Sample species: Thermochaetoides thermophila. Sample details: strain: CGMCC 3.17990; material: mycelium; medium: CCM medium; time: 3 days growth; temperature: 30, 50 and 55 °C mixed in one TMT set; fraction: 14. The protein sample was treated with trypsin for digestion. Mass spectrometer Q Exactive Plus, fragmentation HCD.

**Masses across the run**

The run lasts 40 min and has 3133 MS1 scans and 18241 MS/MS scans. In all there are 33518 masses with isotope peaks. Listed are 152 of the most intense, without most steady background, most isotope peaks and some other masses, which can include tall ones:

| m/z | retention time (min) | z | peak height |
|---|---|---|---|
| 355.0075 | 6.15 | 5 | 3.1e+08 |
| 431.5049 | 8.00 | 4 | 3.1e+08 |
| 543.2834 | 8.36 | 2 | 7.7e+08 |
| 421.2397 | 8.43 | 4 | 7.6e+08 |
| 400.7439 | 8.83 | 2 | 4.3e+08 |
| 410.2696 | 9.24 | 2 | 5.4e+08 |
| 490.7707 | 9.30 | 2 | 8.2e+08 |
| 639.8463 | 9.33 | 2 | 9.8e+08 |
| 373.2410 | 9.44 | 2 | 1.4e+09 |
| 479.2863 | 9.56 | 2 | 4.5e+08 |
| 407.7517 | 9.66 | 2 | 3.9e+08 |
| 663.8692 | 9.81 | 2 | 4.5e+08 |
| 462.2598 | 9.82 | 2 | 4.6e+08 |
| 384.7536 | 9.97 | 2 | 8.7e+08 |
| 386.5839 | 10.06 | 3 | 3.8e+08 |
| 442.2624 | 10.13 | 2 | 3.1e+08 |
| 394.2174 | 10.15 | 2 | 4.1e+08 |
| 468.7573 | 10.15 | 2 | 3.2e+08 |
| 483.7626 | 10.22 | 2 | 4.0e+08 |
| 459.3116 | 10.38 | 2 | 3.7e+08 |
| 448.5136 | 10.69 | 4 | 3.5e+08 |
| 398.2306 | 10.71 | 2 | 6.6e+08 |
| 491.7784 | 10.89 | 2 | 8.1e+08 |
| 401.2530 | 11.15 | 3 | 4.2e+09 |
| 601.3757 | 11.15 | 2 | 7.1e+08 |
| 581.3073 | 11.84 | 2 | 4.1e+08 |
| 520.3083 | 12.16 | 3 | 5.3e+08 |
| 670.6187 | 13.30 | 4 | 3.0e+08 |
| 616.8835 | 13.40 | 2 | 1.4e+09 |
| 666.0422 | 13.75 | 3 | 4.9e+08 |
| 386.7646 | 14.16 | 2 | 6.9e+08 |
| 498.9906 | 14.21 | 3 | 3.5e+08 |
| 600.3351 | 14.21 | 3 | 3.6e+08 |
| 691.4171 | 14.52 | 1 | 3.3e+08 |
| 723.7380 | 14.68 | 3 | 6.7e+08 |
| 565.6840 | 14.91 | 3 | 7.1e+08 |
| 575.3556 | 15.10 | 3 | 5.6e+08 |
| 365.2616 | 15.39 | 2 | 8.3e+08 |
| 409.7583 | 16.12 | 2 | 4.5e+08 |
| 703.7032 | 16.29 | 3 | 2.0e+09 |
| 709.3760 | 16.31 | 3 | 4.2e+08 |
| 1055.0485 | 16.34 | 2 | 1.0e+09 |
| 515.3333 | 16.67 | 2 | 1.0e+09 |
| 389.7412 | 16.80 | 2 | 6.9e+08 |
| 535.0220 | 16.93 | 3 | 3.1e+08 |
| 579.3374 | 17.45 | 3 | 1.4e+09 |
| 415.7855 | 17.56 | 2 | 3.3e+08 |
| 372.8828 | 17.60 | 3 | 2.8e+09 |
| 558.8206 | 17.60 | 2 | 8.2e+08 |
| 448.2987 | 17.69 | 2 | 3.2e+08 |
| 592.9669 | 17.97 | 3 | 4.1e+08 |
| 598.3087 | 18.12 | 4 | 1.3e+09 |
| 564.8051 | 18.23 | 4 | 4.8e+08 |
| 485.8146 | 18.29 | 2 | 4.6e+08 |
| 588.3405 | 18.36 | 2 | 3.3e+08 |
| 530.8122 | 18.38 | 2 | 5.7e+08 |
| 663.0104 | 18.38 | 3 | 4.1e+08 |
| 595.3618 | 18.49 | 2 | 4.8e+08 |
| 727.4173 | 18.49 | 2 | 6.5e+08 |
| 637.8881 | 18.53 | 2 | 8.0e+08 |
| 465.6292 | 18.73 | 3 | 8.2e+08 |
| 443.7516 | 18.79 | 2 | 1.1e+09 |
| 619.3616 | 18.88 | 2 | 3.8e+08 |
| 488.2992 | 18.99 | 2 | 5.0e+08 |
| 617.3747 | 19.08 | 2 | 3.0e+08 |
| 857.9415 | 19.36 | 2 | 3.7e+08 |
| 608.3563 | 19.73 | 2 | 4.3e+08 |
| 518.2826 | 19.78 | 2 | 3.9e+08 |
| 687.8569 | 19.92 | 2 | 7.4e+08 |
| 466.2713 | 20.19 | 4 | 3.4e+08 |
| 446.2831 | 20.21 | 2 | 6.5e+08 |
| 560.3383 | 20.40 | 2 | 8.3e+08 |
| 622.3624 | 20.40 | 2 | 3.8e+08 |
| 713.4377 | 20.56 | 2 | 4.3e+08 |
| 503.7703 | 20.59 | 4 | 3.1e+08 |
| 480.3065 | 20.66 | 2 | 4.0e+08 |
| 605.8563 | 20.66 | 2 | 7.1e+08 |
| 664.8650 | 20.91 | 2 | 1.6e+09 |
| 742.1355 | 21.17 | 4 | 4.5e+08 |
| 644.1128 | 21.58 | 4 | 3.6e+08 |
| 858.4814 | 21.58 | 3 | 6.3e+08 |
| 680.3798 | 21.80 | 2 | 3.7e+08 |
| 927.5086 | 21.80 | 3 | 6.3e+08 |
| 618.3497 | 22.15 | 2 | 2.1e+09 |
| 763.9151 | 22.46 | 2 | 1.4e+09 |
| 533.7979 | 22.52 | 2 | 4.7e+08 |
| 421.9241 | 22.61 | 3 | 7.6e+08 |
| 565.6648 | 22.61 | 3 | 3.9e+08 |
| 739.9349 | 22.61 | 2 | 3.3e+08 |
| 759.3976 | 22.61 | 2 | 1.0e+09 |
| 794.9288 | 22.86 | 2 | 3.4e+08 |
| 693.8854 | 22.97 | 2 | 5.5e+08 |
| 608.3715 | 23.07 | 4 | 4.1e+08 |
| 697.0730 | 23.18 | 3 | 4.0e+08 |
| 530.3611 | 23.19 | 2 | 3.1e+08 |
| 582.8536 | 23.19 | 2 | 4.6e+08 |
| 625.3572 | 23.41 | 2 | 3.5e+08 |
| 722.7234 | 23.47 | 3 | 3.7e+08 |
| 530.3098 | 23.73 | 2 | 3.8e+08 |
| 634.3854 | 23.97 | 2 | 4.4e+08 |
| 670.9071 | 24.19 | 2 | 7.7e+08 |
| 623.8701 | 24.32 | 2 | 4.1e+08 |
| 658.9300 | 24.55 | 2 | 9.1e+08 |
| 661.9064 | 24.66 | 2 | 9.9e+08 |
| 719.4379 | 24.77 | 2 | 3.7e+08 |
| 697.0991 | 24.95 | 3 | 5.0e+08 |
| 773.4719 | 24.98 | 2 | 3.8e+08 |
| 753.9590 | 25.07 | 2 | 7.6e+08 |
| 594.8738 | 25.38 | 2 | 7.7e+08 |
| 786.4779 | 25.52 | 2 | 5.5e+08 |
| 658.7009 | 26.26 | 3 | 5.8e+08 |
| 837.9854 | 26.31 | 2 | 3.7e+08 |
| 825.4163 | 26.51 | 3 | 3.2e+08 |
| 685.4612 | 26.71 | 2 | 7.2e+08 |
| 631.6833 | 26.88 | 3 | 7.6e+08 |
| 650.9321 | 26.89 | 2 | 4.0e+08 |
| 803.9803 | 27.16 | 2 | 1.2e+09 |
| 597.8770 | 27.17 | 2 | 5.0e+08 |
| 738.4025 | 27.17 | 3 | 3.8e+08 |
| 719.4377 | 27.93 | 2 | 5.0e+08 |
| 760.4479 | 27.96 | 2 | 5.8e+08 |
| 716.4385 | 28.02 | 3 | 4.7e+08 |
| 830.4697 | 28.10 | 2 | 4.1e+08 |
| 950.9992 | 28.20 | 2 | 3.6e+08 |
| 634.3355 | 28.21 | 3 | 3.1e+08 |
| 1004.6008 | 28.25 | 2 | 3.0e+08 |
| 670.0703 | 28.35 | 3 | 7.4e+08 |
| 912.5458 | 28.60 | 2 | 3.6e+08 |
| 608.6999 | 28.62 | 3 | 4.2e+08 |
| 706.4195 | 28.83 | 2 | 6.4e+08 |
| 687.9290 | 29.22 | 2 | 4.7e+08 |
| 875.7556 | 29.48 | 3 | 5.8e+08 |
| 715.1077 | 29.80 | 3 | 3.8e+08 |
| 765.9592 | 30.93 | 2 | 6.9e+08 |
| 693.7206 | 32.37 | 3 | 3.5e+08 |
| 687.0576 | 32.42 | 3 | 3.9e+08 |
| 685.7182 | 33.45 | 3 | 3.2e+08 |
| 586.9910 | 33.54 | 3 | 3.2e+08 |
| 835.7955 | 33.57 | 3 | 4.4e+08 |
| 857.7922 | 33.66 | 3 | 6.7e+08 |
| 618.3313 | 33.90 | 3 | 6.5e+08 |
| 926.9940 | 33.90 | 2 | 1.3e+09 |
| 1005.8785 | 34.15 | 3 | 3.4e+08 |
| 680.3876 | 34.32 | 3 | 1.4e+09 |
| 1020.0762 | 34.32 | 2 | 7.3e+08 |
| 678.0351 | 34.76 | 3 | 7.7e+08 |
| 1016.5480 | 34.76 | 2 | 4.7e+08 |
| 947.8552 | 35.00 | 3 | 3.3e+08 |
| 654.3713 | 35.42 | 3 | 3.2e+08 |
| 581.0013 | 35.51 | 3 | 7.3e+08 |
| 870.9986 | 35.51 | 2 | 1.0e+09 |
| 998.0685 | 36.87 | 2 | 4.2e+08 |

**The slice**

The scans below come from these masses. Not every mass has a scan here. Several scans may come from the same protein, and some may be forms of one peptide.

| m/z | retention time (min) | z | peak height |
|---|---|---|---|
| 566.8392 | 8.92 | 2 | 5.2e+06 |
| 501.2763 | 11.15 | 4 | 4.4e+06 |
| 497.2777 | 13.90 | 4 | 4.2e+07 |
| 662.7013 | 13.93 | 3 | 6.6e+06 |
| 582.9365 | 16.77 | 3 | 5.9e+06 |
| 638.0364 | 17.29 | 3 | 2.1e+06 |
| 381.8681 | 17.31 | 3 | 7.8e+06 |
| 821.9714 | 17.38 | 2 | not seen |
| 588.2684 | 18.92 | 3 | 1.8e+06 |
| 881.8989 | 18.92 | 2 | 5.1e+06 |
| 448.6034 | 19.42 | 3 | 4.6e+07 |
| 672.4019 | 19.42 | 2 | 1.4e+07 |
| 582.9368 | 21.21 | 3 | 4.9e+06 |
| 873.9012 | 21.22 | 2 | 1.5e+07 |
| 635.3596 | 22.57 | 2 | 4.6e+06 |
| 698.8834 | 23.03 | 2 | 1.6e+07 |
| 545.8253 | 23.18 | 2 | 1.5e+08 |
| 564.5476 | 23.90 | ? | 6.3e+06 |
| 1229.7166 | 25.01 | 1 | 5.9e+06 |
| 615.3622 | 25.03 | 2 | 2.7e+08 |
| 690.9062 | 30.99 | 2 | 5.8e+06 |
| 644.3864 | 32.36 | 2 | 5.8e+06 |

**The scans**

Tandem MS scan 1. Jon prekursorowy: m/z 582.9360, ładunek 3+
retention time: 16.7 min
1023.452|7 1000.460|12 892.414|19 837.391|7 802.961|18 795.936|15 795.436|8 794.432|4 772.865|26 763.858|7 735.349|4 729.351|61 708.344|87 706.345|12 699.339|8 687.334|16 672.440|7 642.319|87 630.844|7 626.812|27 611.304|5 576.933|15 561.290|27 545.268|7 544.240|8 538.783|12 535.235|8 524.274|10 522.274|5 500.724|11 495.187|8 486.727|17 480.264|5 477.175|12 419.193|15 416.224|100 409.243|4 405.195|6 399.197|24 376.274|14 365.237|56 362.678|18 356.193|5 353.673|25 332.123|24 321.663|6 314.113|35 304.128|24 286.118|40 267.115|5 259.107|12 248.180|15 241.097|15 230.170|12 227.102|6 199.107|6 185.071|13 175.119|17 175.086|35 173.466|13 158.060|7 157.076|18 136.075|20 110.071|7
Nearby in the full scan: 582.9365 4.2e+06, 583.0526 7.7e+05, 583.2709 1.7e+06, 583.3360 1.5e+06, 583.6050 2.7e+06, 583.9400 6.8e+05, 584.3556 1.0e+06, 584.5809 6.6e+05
Interpreted peaks: y1 +R 175.119; y4 +PGS 416.224; y5 +E 545.268; y6 +P 642.319; y6++ 321.663; y7 +S 729.351; y8 +Y 892.414; y4-NH3 399.197; p-H2O+++ 576.933; int M[Oxidation]YSP 495.187; imm. Y 136.075; whole tag 230.170
What it could be:
1. [TMT6plex]-WEYM[Oxidation]YSPEPGSR [fairly confident]
2. [TMT6plex]-W[Oxidation]EYMYSPEPGSR [doubtful]
Positional isomers that this scan does not fully resolve.

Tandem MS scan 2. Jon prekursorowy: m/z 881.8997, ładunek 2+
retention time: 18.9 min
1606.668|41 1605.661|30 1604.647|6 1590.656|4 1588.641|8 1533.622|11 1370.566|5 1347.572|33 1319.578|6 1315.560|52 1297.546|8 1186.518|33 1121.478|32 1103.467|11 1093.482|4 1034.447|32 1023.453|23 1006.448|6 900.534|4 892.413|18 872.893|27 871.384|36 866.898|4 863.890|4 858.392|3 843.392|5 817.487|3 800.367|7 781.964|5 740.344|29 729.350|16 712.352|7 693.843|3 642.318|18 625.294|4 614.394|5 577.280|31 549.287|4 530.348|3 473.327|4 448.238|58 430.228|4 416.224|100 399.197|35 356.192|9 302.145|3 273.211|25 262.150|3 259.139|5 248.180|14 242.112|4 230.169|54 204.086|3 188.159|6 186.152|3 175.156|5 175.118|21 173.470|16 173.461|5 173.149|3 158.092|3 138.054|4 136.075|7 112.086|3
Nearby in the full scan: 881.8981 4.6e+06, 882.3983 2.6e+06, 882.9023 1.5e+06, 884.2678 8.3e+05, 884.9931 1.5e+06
Compared with scan 1, this peptide measures about 16.00 Da heavier. Shared peaks include that scan's y1, y4, y6, y7 and y8.
Interpreted peaks: y1 +R 175.118; y2 +S 262.150; y4 +PG 416.224; y6 +PE 642.318; y7 +S 729.350; y8 +Y 892.413; y9 +M 1023.453; y10 +Y 1186.518; y11 +E 1315.560; b1 +[TMT6plex]-W[Dioxidation] 448.238; b2 +E 577.280; b3 +Y 740.344; b4 +M 871.384; b5 +Y 1034.447; b6 +S 1121.478; b8 +PE 1347.572; y1-NH3 158.092; y3-NH3 302.145; y4-NH3 399.197; y6-NH3 625.294; y11-H2O 1297.546; b6-H2O 1103.467; a2 549.287; a3 712.352; a4 843.392; a5 1006.448; a6 1093.482; a8 1319.578; p-H2O++ 872.893; int PGS 242.112; imm. R-NH3 112.086; imm. Y 136.075; whole tag 230.169
What it could be:
1. [TMT6plex]-W[Dioxidation]EYMYSPEPGSR [fairly confident]

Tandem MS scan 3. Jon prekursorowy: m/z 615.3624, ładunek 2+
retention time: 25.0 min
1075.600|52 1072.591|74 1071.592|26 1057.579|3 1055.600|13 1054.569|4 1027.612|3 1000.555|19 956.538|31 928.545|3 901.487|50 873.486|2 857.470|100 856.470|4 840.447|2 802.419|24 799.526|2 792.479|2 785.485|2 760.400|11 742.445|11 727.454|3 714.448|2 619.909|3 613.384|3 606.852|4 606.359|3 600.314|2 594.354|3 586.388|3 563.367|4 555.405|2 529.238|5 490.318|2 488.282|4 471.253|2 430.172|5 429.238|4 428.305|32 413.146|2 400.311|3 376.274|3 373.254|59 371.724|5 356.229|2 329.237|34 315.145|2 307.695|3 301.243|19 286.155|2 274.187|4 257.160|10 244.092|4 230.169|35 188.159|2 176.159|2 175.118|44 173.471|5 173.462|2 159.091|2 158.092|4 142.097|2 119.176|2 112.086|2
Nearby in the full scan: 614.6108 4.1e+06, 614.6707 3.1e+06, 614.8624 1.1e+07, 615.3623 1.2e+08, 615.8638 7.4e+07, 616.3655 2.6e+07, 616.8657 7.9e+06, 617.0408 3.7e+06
Interpreted peaks: y1 +R 175.118; y2 +V 274.187; y3 +V 373.254; y4 +D 488.282; y6 +WQ 802.419; y7 +V 901.487; b1 +[TMT6plex]-V 329.237; b2 +V 428.305; b4 +WQ 742.445; b5 +D 857.470; b6 +V 956.538; b7 +V 1055.600; y1-NH3 158.092; y2-NH3 257.160; y3-NH3 356.229; y4-NH3 471.253; b5-NH3 840.447; a1 301.243; a2 400.311; a3 586.388; a4 714.448; a6 928.545; a7 1027.612; p-H2O++ 606.359; p-NH3++ 606.852; int QD 244.092; int VW 286.155; int WQ 315.145; int WQD 430.172; int VWQD 529.238; imm. R-NH3 112.086; imm. W 159.091; whole tag 230.169
What it could be:
1. [TMT6plex]-VVWQDVVR [confident]

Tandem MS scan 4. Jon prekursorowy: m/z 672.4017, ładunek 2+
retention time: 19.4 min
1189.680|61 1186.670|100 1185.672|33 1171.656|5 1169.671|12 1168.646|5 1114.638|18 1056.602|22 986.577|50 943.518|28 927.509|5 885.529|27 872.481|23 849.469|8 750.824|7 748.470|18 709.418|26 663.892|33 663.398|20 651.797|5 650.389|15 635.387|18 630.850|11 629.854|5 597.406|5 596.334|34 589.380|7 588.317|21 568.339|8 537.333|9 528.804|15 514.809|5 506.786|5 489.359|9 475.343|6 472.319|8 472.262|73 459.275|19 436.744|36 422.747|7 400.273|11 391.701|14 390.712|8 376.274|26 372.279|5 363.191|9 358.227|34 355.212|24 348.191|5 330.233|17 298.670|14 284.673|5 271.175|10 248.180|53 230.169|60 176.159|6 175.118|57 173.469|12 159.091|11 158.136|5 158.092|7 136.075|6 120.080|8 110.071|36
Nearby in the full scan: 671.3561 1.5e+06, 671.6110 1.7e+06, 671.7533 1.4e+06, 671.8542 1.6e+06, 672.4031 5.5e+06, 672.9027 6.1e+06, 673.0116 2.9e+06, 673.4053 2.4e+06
Interpreted peaks: y1 +R 175.118; y4 +ALL 472.319; y5 +Y 635.387; y6 +L 748.470; y7 +H 885.529; y8 +T 986.577; b1 +[TMT6plex]-Q 358.227; b2 +T 459.275; b3 +H 596.334; b4 +L 709.418; b4++ 355.212; b5 +Y 872.481; b5++ 436.744; b6 +A 943.518; b6++ 472.262; b7 +L 1056.602; b7++ 528.804; y1-NH3 158.092; y2-NH3 271.175; a1 330.233; a3 568.339; p-H2O++ 663.398; p-NH3++ 663.892; int LYA 348.191; imm. H 110.071; imm. Y 136.075; whole tag 230.169
What it could be:
1. [TMT6plex]-QTHLYALLR [confident]

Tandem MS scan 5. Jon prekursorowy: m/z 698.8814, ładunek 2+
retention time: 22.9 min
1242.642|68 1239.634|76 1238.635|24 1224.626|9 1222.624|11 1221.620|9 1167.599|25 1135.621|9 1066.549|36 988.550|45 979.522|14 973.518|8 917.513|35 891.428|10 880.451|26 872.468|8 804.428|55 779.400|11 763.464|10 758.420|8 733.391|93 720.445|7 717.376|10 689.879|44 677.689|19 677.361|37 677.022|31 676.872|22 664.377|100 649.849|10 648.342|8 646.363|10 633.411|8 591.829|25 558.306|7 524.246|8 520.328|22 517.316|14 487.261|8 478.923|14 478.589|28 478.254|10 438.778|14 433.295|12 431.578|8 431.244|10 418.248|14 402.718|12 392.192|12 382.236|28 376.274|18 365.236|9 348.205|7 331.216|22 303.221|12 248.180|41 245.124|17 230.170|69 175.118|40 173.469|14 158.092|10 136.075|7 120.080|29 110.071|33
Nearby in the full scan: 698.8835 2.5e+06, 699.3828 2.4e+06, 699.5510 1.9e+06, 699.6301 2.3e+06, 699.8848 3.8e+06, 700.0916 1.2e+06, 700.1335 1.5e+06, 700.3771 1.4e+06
Interpreted peaks: y1 +R 175.118; y6 664.377; y7 +D 779.400; y8 +T 880.451; y9 +V 979.522; y10 +S 1066.549; b1 +[TMT6plex]-T 331.216; b2 +S 418.248; b3 +V 517.316; b5 +TD 733.391; b6 +A 804.428; b7 +L 917.513; b8 +A 988.550; b9 +F 1135.621; y1-NH3 158.092; y2-NH3 245.124; y3-NH3 392.192; y6-H2O 646.363; a1 303.221; p-H2O++ 689.879; imm. F 120.080; whole tag 230.170
What it could be:
1. [TMT6plex]-TSVTDALAFSR [confident]

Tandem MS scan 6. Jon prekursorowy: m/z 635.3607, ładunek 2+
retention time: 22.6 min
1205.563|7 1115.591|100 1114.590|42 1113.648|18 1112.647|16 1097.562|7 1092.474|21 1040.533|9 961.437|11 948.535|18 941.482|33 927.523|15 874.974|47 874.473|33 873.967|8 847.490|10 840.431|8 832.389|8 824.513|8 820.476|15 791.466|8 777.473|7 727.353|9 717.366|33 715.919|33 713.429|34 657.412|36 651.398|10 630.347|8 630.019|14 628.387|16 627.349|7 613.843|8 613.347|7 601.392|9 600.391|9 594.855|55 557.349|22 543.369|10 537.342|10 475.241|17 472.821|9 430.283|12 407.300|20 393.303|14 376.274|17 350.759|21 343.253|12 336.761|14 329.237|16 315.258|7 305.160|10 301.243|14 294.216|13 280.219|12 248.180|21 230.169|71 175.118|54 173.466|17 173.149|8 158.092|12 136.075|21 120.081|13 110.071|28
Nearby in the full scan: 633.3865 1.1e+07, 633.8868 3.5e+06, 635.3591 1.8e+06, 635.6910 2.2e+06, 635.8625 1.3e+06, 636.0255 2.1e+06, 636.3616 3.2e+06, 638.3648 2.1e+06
Interpreted peaks: y1 +R 175.118; y5 727.353; y6 +L 840.431; y7 +T 941.482; b1 +[TMT6plex]-V 329.237; b2 +T 430.283; b3 +L 543.369; b4 +N 657.412; b5 +Y 820.476; b6 +Q 948.535; y1-NH3 158.092; y2-NH3 305.160; a1 301.243; imm. F 120.081; imm. Y 136.075; whole tag 230.169
What it could be:
1. [TMT6plex]-VTLNYQFR [confident]
Probable second peptide in the scan: [TMT6plex]-LVDAPVLSAR/2 at m/z 635.39, with b3 557.349; b4 628.387; y7 713.429; y9 927.523

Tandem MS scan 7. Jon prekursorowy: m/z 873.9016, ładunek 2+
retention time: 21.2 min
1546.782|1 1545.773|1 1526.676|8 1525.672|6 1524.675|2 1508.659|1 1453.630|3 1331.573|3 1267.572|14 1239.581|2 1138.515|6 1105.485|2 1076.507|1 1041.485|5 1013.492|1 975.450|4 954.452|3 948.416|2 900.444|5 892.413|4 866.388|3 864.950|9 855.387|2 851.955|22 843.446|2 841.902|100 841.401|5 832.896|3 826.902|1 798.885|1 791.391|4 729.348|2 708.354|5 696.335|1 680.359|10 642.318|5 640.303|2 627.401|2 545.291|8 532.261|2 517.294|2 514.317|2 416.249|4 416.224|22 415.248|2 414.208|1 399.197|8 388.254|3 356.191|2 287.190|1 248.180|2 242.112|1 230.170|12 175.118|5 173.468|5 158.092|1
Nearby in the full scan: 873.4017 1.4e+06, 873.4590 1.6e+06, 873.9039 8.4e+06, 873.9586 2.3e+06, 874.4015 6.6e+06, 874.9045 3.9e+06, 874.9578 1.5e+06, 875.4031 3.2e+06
Same neutral mass as scan 1, in a different charge state, but 4 min later. The peaks in common include that scan's y1, y4, y6, y7 and y8.
Interpreted peaks: y1 +R 175.118; y4 +PGS 416.224; y6 +PE 642.318; y7 +S 729.348; y8 +Y 892.413; b1 +[TMT6plex]-W 416.249; b2 +E 545.291; b3 +Y 708.354; b4 +M[Oxidation] 855.387; b6 +YS 1105.485; b8 +PE 1331.573; y1-NH3 158.092; y4-NH3 399.197; y9-CH4SO 975.450; y10-CH4SO 1138.515; b4-CH4SO 791.391; b5-CH4SO 954.452; b6-CH4SO 1041.485; b8-CH4SO 1267.572; a1 388.254; a2 517.294; a3 680.359; p-CH4SO++ 841.902; int PGS 242.112; whole tag 230.170
What it could be:
1. [TMT6plex]-WEYM[Oxidation]YSPEPGSR [confident]

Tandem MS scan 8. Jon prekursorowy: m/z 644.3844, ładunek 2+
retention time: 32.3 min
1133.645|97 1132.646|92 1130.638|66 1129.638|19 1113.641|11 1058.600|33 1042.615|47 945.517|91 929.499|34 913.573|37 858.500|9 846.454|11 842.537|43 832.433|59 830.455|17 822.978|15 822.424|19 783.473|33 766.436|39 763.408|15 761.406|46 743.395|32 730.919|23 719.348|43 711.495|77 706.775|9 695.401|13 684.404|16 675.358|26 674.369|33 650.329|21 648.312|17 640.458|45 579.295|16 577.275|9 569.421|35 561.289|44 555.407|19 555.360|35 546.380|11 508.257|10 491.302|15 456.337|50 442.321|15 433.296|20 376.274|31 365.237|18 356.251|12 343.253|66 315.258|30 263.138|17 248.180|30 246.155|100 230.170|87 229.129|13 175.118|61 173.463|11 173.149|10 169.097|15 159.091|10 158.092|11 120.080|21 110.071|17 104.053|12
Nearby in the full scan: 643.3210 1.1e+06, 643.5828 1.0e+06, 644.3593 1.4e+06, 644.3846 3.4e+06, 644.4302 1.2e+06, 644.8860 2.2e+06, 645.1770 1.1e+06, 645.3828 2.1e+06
Interpreted peaks: y1 +R 175.118; y2 +A 246.155; y5 +MAE 577.275; y6 +A 648.312; y7 +A 719.348; y8 +L 832.433; y9 +L 945.517; b1 +[TMT6plex]-L 343.253; b2 +L 456.337; b3 +L 569.421; b4 +A 640.458; b5 +A 711.495; b6 +M 842.537; b7 +A 913.573; b8 +E 1042.615; y1-NH3 158.092; y2-NH3 229.129; a1 315.258; imm. M 104.053; whole tag 230.170
What it could be:
1. [TMT6plex]-LLLAAMAEAR [confident]

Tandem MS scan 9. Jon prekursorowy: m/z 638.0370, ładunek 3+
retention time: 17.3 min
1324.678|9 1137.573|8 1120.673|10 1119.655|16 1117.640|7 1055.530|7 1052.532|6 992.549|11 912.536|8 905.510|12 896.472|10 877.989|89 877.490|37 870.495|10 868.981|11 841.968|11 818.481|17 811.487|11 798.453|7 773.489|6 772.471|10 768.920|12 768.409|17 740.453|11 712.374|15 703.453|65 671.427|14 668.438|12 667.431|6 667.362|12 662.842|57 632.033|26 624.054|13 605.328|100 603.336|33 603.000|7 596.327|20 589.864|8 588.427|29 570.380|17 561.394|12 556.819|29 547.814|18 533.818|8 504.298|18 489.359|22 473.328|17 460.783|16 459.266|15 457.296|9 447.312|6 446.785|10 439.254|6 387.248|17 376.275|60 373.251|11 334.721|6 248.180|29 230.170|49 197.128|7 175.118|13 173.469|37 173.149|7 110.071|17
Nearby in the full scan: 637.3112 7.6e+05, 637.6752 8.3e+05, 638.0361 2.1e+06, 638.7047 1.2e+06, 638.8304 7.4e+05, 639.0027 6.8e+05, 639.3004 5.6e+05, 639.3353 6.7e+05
Interpreted peaks: y1 +K[TMT6plex] 376.275; y2 +I 489.359; y3 +V 588.427; y4 +D 703.453; y5 +N[Deamidated] 818.481; y6 +S 905.510; y7 +S 992.549; b3 +[TMT6plex]-K[TMT6plex]GE 773.489; b3++ 387.248; b4++ +F 460.783; b5++ +S 504.298; b6++ +S 547.814; b7++ +N[Deamidated] 605.328; b8 +D 1324.678; b8++ 662.842; b9++ +V 712.374; b10++ +I 768.920; b7-H2O++ 596.327; p-H2O+++ 632.033; whole tag 230.170
What it could be:
1. [TMT6plex]-K[TMT6plex]GEFSSN[Deamidated]DVIK[TMT6plex] [confident]

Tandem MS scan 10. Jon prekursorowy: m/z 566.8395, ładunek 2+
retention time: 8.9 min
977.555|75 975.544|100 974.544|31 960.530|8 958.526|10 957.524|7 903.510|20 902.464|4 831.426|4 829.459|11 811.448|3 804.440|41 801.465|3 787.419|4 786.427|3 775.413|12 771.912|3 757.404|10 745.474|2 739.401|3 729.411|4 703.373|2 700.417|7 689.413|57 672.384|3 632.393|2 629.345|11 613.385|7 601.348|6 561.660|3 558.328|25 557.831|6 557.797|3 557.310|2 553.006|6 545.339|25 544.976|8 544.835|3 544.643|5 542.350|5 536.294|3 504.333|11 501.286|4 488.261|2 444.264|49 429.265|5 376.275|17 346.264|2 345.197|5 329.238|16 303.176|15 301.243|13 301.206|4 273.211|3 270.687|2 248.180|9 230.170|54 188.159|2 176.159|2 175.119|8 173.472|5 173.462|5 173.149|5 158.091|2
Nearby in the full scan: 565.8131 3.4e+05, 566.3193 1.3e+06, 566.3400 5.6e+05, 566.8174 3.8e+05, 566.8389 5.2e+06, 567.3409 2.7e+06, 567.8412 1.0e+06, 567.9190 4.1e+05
Interpreted peaks: y1 +K[TMT6plex] 376.275; y4 +GQA 632.393; y5 +G 689.413; y6 +D 804.440; b1 +[TMT6plex]-V 329.238; b2 +D 444.264; b3 +G 501.286; b6 +GQA 757.404; y5-NH3 672.384; y6-H2O 786.427; y6-NH3 787.419; a1 301.243; a6 729.411; p-H2O++ 557.831; p-NH3++ 558.328; whole tag 230.170
What it could be:
1. [TMT6plex]-VDGGQAK[TMT6plex] [doubtful]
2. [TMT6plex]-VDGQGAK[TMT6plex] [doubtful]
3. [TMT6plex]-VDGGAQK[TMT6plex] [doubtful]
Two adjacent residues could be the other way round.
Probable second peptide in the scan: [TMT6plex]-AQLASEQR/2 at m/z 566.32, with y1 175.119; y2 303.176; b2 429.265; b3 542.350; b4 613.385; b5 700.417; y6 703.373; b6 829.459; y7 831.426; b7 957.524

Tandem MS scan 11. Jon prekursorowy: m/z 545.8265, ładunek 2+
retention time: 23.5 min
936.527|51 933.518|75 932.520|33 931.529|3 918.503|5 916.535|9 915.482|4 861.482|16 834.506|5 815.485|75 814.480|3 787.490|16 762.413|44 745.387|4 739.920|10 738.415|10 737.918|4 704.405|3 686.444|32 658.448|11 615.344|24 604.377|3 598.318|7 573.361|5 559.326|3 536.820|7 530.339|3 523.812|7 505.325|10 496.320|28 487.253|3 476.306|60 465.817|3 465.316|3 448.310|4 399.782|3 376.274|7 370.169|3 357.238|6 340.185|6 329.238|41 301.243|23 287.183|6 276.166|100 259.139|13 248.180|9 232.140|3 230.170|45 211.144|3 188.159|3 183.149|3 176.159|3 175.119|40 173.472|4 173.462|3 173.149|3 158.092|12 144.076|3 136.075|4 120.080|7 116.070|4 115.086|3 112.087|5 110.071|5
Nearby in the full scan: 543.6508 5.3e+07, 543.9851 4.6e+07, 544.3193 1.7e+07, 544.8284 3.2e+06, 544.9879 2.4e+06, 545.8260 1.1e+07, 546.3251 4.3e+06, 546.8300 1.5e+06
Interpreted peaks: y1 +R 175.119; y2 +T 276.166; y5 +PLE 615.344; y6 +F 762.413; b1 +[TMT6plex]-V 329.238; b2 +F 476.306; b3 +P 573.361; b4 +L 686.444; b5 +E 815.485; b6 +T 916.535; y1-NH3 158.092; y2-NH3 259.139; y5-NH3 598.318; y6-NH3 745.387; a1 301.243; a2 448.310; a4 658.448; a5 787.490; p-H2O++ 536.820; int PL-CO 183.149; int PL 211.144; int PLE 340.185; int FPLE 487.253; imm. R-NH3 112.087; imm. F 120.080; whole tag 230.170
What it could be:
1. [TMT6plex]-VFPLETR [confident]

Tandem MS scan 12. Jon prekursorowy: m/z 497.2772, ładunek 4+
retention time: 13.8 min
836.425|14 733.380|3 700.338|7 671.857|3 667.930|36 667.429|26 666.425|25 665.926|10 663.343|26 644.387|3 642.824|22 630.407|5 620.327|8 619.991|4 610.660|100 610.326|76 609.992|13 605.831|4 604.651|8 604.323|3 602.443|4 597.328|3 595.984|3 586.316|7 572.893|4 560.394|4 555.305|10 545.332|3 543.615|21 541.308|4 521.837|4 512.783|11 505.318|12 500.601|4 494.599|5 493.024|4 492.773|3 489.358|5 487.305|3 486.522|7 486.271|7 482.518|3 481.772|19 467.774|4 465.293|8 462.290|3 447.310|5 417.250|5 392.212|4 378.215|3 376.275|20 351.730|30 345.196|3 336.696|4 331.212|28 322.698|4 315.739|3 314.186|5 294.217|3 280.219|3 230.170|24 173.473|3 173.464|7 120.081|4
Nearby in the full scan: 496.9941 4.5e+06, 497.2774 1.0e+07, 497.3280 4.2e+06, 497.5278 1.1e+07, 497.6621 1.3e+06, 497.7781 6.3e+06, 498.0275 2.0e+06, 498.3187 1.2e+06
Interpreted peaks: y1 +K[TMT6plex] 376.275; y2 +E 505.318; y3++ +R 331.212; y6++ +FTD 512.783; y8++ +ME 642.824; y9++ +D 700.338; b1++ +[TMT6plex]-K[TMT6plex] 294.217; b2++ +D 351.730; b3++ +M 417.250; b4++ +E 481.772; b5++ +F 555.305; b6++ +T 605.831; b7++ +D 663.343; b8+++ +R 494.599; y2-H2O 487.305; y3-NH3 644.387; y3-NH3++ 322.698; p-H2O++++ 492.773; p-NH3++++ 493.024; imm. F 120.081; whole tag 230.170
What it could be:
1. [TMT6plex]-K[TMT6plex]DMEFTDREK[TMT6plex] [confident]

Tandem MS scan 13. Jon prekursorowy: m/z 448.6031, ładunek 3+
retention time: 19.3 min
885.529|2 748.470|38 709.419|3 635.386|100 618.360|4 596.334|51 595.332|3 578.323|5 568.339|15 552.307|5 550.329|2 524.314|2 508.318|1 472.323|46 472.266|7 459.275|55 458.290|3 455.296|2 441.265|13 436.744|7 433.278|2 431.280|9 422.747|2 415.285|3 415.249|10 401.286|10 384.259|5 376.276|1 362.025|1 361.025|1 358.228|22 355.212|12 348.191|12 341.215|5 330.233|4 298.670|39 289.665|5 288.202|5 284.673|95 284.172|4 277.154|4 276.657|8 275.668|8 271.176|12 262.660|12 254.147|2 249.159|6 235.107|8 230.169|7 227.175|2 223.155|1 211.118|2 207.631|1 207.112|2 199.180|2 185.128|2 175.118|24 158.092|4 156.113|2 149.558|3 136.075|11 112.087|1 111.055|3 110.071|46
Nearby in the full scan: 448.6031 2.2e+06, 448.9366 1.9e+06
Same neutral mass as scan 4, in a different charge state and at about the same time. The peaks in common include scan 4's b4++, b5++, b6++, y1, y4, y5, y6 and y7.
Interpreted peaks: y1 +R 175.118; y2 +L 288.202; y3 +L 401.286; y4 +A 472.323; y5 +Y 635.386; y6 +L 748.470; y7 +H 885.529; b1 +[TMT6plex]-Q 358.228; b2 +T 459.275; b3 +H 596.334; b3++ 298.670; b4 +L 709.419; b4++ 355.212; b5++ +Y 436.744; b6++ +A 472.266; y1-NH3 158.092; y2-NH3 271.176; y3-NH3 384.259; y4-NH3 455.296; y5-NH3 618.360; b2-H2O 441.265; b3-H2O 578.323; b3-H2O++ 289.665; a1 330.233; a2 431.280; a3 568.339; int AL 185.128; int LL-CO 199.180; int YA-CO 207.112; int LL 227.175; int YA 235.107; int LY-CO 249.159; int LY 277.154; int LYA 348.191; imm. H 110.071; imm. R-NH3 112.087; imm. Y 136.075; whole tag 230.169
What it could be:
1. [TMT6plex]-QTHLYALLR [confident]

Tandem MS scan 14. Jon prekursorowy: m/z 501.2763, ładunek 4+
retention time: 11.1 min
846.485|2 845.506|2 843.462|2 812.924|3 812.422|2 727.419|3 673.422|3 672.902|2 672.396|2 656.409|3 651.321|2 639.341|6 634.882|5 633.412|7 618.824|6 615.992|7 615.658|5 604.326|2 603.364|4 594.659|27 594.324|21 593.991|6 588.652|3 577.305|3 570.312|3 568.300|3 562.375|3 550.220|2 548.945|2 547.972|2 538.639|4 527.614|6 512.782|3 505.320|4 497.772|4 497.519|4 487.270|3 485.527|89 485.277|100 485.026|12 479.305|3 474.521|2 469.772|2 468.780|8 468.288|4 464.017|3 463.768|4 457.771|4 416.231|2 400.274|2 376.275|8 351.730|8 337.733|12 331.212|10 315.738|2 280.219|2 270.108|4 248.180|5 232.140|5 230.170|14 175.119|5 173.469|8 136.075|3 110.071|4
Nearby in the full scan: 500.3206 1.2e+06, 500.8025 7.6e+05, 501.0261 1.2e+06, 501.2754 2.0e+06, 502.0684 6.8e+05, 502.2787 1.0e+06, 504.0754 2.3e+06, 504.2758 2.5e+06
Compared with scan 12, the neutral mass is about 16.00 Da heavier. The peaks in common include that scan's b2++, y1, y2, y3++ and y6++.
Interpreted peaks: y1 +K[TMT6plex] 376.275; y2 +E 505.320; y3++ +R 331.212; y6++ +FTD 512.782; y7++ +E 577.305; b2++ +[TMT6plex]-K[TMT6plex]D 351.730; y7-H2O++ 568.300; p-CH4SO++++ 485.277; whole tag 230.170; p-CH4SO++++ isotope 485.527
What it could be:
1. [TMT6plex]-K[TMT6plex]DM[Oxidation]EFTDREK[TMT6plex] [fairly confident]

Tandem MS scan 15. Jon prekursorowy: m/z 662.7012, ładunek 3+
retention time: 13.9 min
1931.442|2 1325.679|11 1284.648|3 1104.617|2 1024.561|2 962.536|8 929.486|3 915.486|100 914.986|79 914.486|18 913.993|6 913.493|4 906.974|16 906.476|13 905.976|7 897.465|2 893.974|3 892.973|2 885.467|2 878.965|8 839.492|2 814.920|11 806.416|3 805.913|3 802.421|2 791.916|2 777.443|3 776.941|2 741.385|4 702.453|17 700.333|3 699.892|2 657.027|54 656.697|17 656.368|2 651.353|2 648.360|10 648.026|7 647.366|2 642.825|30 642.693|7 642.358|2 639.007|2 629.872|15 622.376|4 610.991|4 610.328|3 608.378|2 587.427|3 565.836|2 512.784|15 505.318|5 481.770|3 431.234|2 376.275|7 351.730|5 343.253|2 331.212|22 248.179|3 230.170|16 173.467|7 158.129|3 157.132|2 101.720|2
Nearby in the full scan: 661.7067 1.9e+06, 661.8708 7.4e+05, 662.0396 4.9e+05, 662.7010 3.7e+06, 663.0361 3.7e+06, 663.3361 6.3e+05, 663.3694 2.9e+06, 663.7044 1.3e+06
The same neutral mass as scan 12, at another charge and at about the same time. The peaks in common include that scan's b2++, b4++, y1, y2, y3++, y6++, y8++ and y9++.
Interpreted peaks: y1 +K[TMT6plex] 376.275; y2 +E 505.318; y3++ +R 331.212; y6 +FTD 1024.561; y6++ 512.784; y8 +ME 1284.648; y8++ 642.825; y9++ +D 700.333; b1 +[TMT6plex]-K[TMT6plex] 587.427; b2 +D 702.453; b2++ 351.730; b4 +ME 962.536; b4++ 481.770; b7 +FTD 1325.679; b9++ +RE 805.913; p-H2O+++ 656.697; p-NH3+++ 657.027; whole tag 230.170; b9++ isotope 806.416
What it could be:
1. [TMT6plex]-K[TMT6plex]DMEFTDREK[TMT6plex] [confident]

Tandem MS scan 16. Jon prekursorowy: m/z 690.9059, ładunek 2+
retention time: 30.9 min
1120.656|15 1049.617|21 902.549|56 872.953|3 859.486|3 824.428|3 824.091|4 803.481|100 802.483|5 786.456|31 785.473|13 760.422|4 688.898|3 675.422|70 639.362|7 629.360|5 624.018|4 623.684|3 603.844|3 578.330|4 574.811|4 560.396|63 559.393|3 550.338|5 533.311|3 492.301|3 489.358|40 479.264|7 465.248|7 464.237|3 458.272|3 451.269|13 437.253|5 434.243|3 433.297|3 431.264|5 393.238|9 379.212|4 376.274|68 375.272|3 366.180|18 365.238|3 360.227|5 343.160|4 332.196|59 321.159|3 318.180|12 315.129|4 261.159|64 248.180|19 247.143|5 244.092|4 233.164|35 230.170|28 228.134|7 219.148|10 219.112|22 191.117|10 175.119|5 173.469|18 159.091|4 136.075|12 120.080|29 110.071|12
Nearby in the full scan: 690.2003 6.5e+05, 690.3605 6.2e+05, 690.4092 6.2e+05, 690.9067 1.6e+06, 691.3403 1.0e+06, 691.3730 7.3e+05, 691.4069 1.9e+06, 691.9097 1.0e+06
Interpreted peaks: y1 +K[TMT6plex] 376.274; y2 +L 489.358; y3 +A 560.396; y4 +D 675.422; y5 +Q 803.481; y6 +V 902.549; y7 +F 1049.617; y8 +A 1120.656; b2 +LF 261.159; b3 +A 332.196; b4 +F 479.264; b5 +V 578.330; y5-H2O 785.473; y5-NH3 786.456; y5-H2O++ 393.238; a2 233.164; a4 451.269; a5 550.338; int FA-CO 191.117; int FA 219.112; int FV-CO 219.148; int VQ 228.134; int QD 244.092; int FV 247.143; int QDA 315.129; int AFV 318.180; int VQD 343.160; int FAF 366.180; int FAFV 465.248; imm. F 120.080; whole tag 230.170
What it could be:
1. LFAFVQDALK[TMT6plex] [confident]

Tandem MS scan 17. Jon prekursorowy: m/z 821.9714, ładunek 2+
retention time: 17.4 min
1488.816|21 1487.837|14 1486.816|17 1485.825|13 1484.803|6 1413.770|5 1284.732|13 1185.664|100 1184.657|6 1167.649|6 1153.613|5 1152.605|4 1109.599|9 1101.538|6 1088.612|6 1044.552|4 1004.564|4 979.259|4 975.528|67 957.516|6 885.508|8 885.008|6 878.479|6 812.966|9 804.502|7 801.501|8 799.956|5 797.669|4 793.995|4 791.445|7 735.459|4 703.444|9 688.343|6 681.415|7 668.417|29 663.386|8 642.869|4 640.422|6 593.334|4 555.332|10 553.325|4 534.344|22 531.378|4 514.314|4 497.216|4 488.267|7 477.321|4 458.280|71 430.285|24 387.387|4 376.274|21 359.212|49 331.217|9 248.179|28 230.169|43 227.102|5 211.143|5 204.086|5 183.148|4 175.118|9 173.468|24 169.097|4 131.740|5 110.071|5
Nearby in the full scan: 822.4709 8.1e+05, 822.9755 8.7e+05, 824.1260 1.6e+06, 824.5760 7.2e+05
Interpreted peaks: y1 +K[TMT6plex] 376.274; y2 +T 477.321; y3 +G 534.344; y4 +E 663.386; y5 +Q 791.445; y6 +S 878.479; y7 +P 975.528; y7++ 488.267; y8 +L 1088.612; y9 +P 1185.664; y9++ 593.334; y10 +V 1284.732; y10++ 642.869; b1 +[TMT6plex]-E 359.212; b2 +V 458.280; b3 +P 555.332; b4 +L 668.417; b8 1109.599; y7-H2O 957.516; y9-H2O 1167.649; a1 331.217; a2 430.285; a4 640.422; p-H2O++ 812.966; int PL-CO 183.148; int PL 211.143; whole tag 230.169
What it could be:
1. [TMT6plex]-EVPLPSQEGTK[TMT6plex] [confident]

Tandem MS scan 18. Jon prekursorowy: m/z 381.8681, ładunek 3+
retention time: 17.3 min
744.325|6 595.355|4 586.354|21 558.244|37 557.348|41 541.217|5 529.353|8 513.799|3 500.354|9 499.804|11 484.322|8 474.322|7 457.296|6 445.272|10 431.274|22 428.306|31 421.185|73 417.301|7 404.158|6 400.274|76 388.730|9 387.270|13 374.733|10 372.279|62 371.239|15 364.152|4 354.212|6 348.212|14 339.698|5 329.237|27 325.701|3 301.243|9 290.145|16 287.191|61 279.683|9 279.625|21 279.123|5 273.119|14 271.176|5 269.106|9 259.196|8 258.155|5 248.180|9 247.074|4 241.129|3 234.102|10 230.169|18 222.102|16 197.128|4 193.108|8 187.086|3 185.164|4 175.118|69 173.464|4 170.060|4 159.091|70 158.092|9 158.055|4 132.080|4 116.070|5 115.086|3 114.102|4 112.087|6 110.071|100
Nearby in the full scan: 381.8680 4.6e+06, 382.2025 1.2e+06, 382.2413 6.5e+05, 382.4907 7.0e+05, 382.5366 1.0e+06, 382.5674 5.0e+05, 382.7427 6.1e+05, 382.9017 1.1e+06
Interpreted peaks: y1 +R 175.118; y2 +D 290.145; y3 +M 421.185; y4 +H 558.244; y4++ 279.625; y5 +W 744.325; b1 +[TMT6plex]-G 287.191; b2 +L 400.274; b3 +W 586.354; y1-NH3 158.092; y2-NH3 273.119; y3-NH3 404.158; y4-NH3 541.217; y5-NH3++ 364.152; a1 259.196; a2 372.279; int MD 247.074; int HM 269.106; imm. H 110.071; imm. R-NH3 112.087; imm. W 159.091; whole tag 230.169
What it could be:
1. [TMT6plex]-GLWHMDR [fairly confident]

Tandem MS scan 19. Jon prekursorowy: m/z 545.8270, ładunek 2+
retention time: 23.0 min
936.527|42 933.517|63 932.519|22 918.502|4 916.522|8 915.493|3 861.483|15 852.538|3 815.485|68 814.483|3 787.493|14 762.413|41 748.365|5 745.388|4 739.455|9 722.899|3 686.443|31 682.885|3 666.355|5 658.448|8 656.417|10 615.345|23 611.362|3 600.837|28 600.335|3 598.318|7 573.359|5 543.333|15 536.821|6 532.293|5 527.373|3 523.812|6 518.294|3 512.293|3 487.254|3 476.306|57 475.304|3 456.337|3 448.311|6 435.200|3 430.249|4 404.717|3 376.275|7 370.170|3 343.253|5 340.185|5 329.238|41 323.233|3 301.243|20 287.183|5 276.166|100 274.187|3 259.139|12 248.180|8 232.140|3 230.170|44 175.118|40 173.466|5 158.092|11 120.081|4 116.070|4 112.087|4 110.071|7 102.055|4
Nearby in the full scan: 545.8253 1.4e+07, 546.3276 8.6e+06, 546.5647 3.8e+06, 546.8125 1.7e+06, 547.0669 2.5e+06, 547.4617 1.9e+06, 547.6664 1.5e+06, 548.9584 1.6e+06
The same precursor as scan 11. Shared peaks include scan 11's b2, b3, b4, b5, y1, y2, y5 and y6.
Interpreted peaks: y1 +R 175.118; y2 +T 276.166; y4 +LE 518.294; y5 +P 615.345; y6 +F 762.413; b1 +[TMT6plex]-V 329.238; b2 +F 476.306; b3 +P 573.359; b4 +L 686.443; b5 +E 815.485; y1-NH3 158.092; y2-NH3 259.139; y5-NH3 598.318; y6-NH3 745.388; a1 301.243; a2 448.311; a4 658.448; a5 787.493; p-H2O++ 536.821; int PLE 340.185; int FPLE 487.254; imm. E 102.055; imm. R-NH3 112.087; imm. F 120.081; whole tag 230.170
What it could be:
1. [TMT6plex]-VFPLETR [confident]

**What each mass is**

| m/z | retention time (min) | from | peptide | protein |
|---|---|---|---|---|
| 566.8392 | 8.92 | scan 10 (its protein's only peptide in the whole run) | [TMT6plex]-VDGGQAK[TMT6plex] (only a guess) | Fibronectin type-III domain-containing protein (G0S398), if the peptide is right (rests on one peptide) |
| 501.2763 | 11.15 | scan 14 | [TMT6plex]-K[TMT6plex]DM[Oxidation]EFTDREK[TMT6plex] | coproporphyrinogen oxidase (G0RY10) |
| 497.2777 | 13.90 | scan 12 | [TMT6plex]-K[TMT6plex]DMEFTDREK[TMT6plex] | coproporphyrinogen oxidase (G0RY10) |
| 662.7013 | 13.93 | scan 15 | [TMT6plex]-K[TMT6plex]DMEFTDREK[TMT6plex] | coproporphyrinogen oxidase (G0RY10) |
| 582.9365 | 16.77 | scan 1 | [TMT6plex]-WEYM[Oxidation]YSPEPGSR (site uncertain) | coproporphyrinogen oxidase (G0RY10) |
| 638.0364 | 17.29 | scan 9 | [TMT6plex]-K[TMT6plex]GEFSSN[Deamidated]DVIK[TMT6plex] | 2,3-bisphosphoglycerate-independent phosphoglycerate mutase (G0S293) |
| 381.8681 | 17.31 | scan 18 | [TMT6plex]-GLWHMDR | ELYS |
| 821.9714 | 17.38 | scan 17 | [TMT6plex]-EVPLPSQEGTK[TMT6plex] | NADH-ubiquinone oxidoreductase-like protein (G0S9I6) |
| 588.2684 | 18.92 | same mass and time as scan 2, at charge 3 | [TMT6plex]-W[Dioxidation]EYMYSPEPGSR | coproporphyrinogen oxidase (G0RY10) |
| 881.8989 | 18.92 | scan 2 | [TMT6plex]-W[Dioxidation]EYMYSPEPGSR | coproporphyrinogen oxidase (G0RY10) |
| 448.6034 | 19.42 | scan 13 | [TMT6plex]-QTHLYALLR | 2,3-bisphosphoglycerate-independent phosphoglycerate mutase (G0S293) |
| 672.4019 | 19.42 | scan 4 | [TMT6plex]-QTHLYALLR | 2,3-bisphosphoglycerate-independent phosphoglycerate mutase (G0S293) |
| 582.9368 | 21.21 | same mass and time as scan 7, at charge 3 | [TMT6plex]-WEYM[Oxidation]YSPEPGSR | coproporphyrinogen oxidase (G0RY10) |
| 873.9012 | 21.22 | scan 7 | [TMT6plex]-WEYM[Oxidation]YSPEPGSR | coproporphyrinogen oxidase (G0RY10) |
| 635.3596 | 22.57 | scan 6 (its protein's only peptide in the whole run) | [TMT6plex]-VTLNYQFR | Insecticidal crystal toxin domain-containing protein (G0RZ25) (rests on one peptide) |
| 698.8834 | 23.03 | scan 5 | [TMT6plex]-TSVTDALAFSR | ELYS |
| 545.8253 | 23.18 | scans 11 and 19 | [TMT6plex]-VFPLETR | 2,3-bisphosphoglycerate-independent phosphoglycerate mutase (G0S293) |
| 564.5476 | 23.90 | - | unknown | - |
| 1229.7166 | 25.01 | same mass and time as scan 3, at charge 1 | [TMT6plex]-VVWQDVVR | 2,3-bisphosphoglycerate-independent phosphoglycerate mutase (G0S293) |
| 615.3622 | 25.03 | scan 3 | [TMT6plex]-VVWQDVVR | 2,3-bisphosphoglycerate-independent phosphoglycerate mutase (G0S293) |
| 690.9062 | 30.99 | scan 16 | LFAFVQDALK[TMT6plex] | coproporphyrinogen oxidase (G0RY10) |
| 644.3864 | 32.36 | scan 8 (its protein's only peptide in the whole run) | [TMT6plex]-LLLAAMAEAR | N-acetyltransferase domain-containing protein (G0SI23) (rests on one peptide) |

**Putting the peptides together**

- Scans 1, 2, 7, 12, 14, 15 and 16: 3 peptides of coproporphyrinogen oxidase (CTHT_0005000, G0RY10, Chaetomium thermophilum). These scans cover residues 234-243, 257-266 and 311-322 of its 337 residues.
- Scans 3, 4, 9, 11, 13 and 19: 4 peptides of 2,3-bisphosphoglycerate-independent phosphoglycerate mutase (CTHT_0016420, G0S293, Chaetomium thermophilum). These scans cover residues 79-86, 93-103, 131-139 and 350-356 of its 519 residues.
- Scans 5 and 18: 2 peptides of Protein ELYS (ELYS, G0S2G1, Chaetomium thermophilum). These scans cover residues 122-128 and 195-205 of its 299 residues.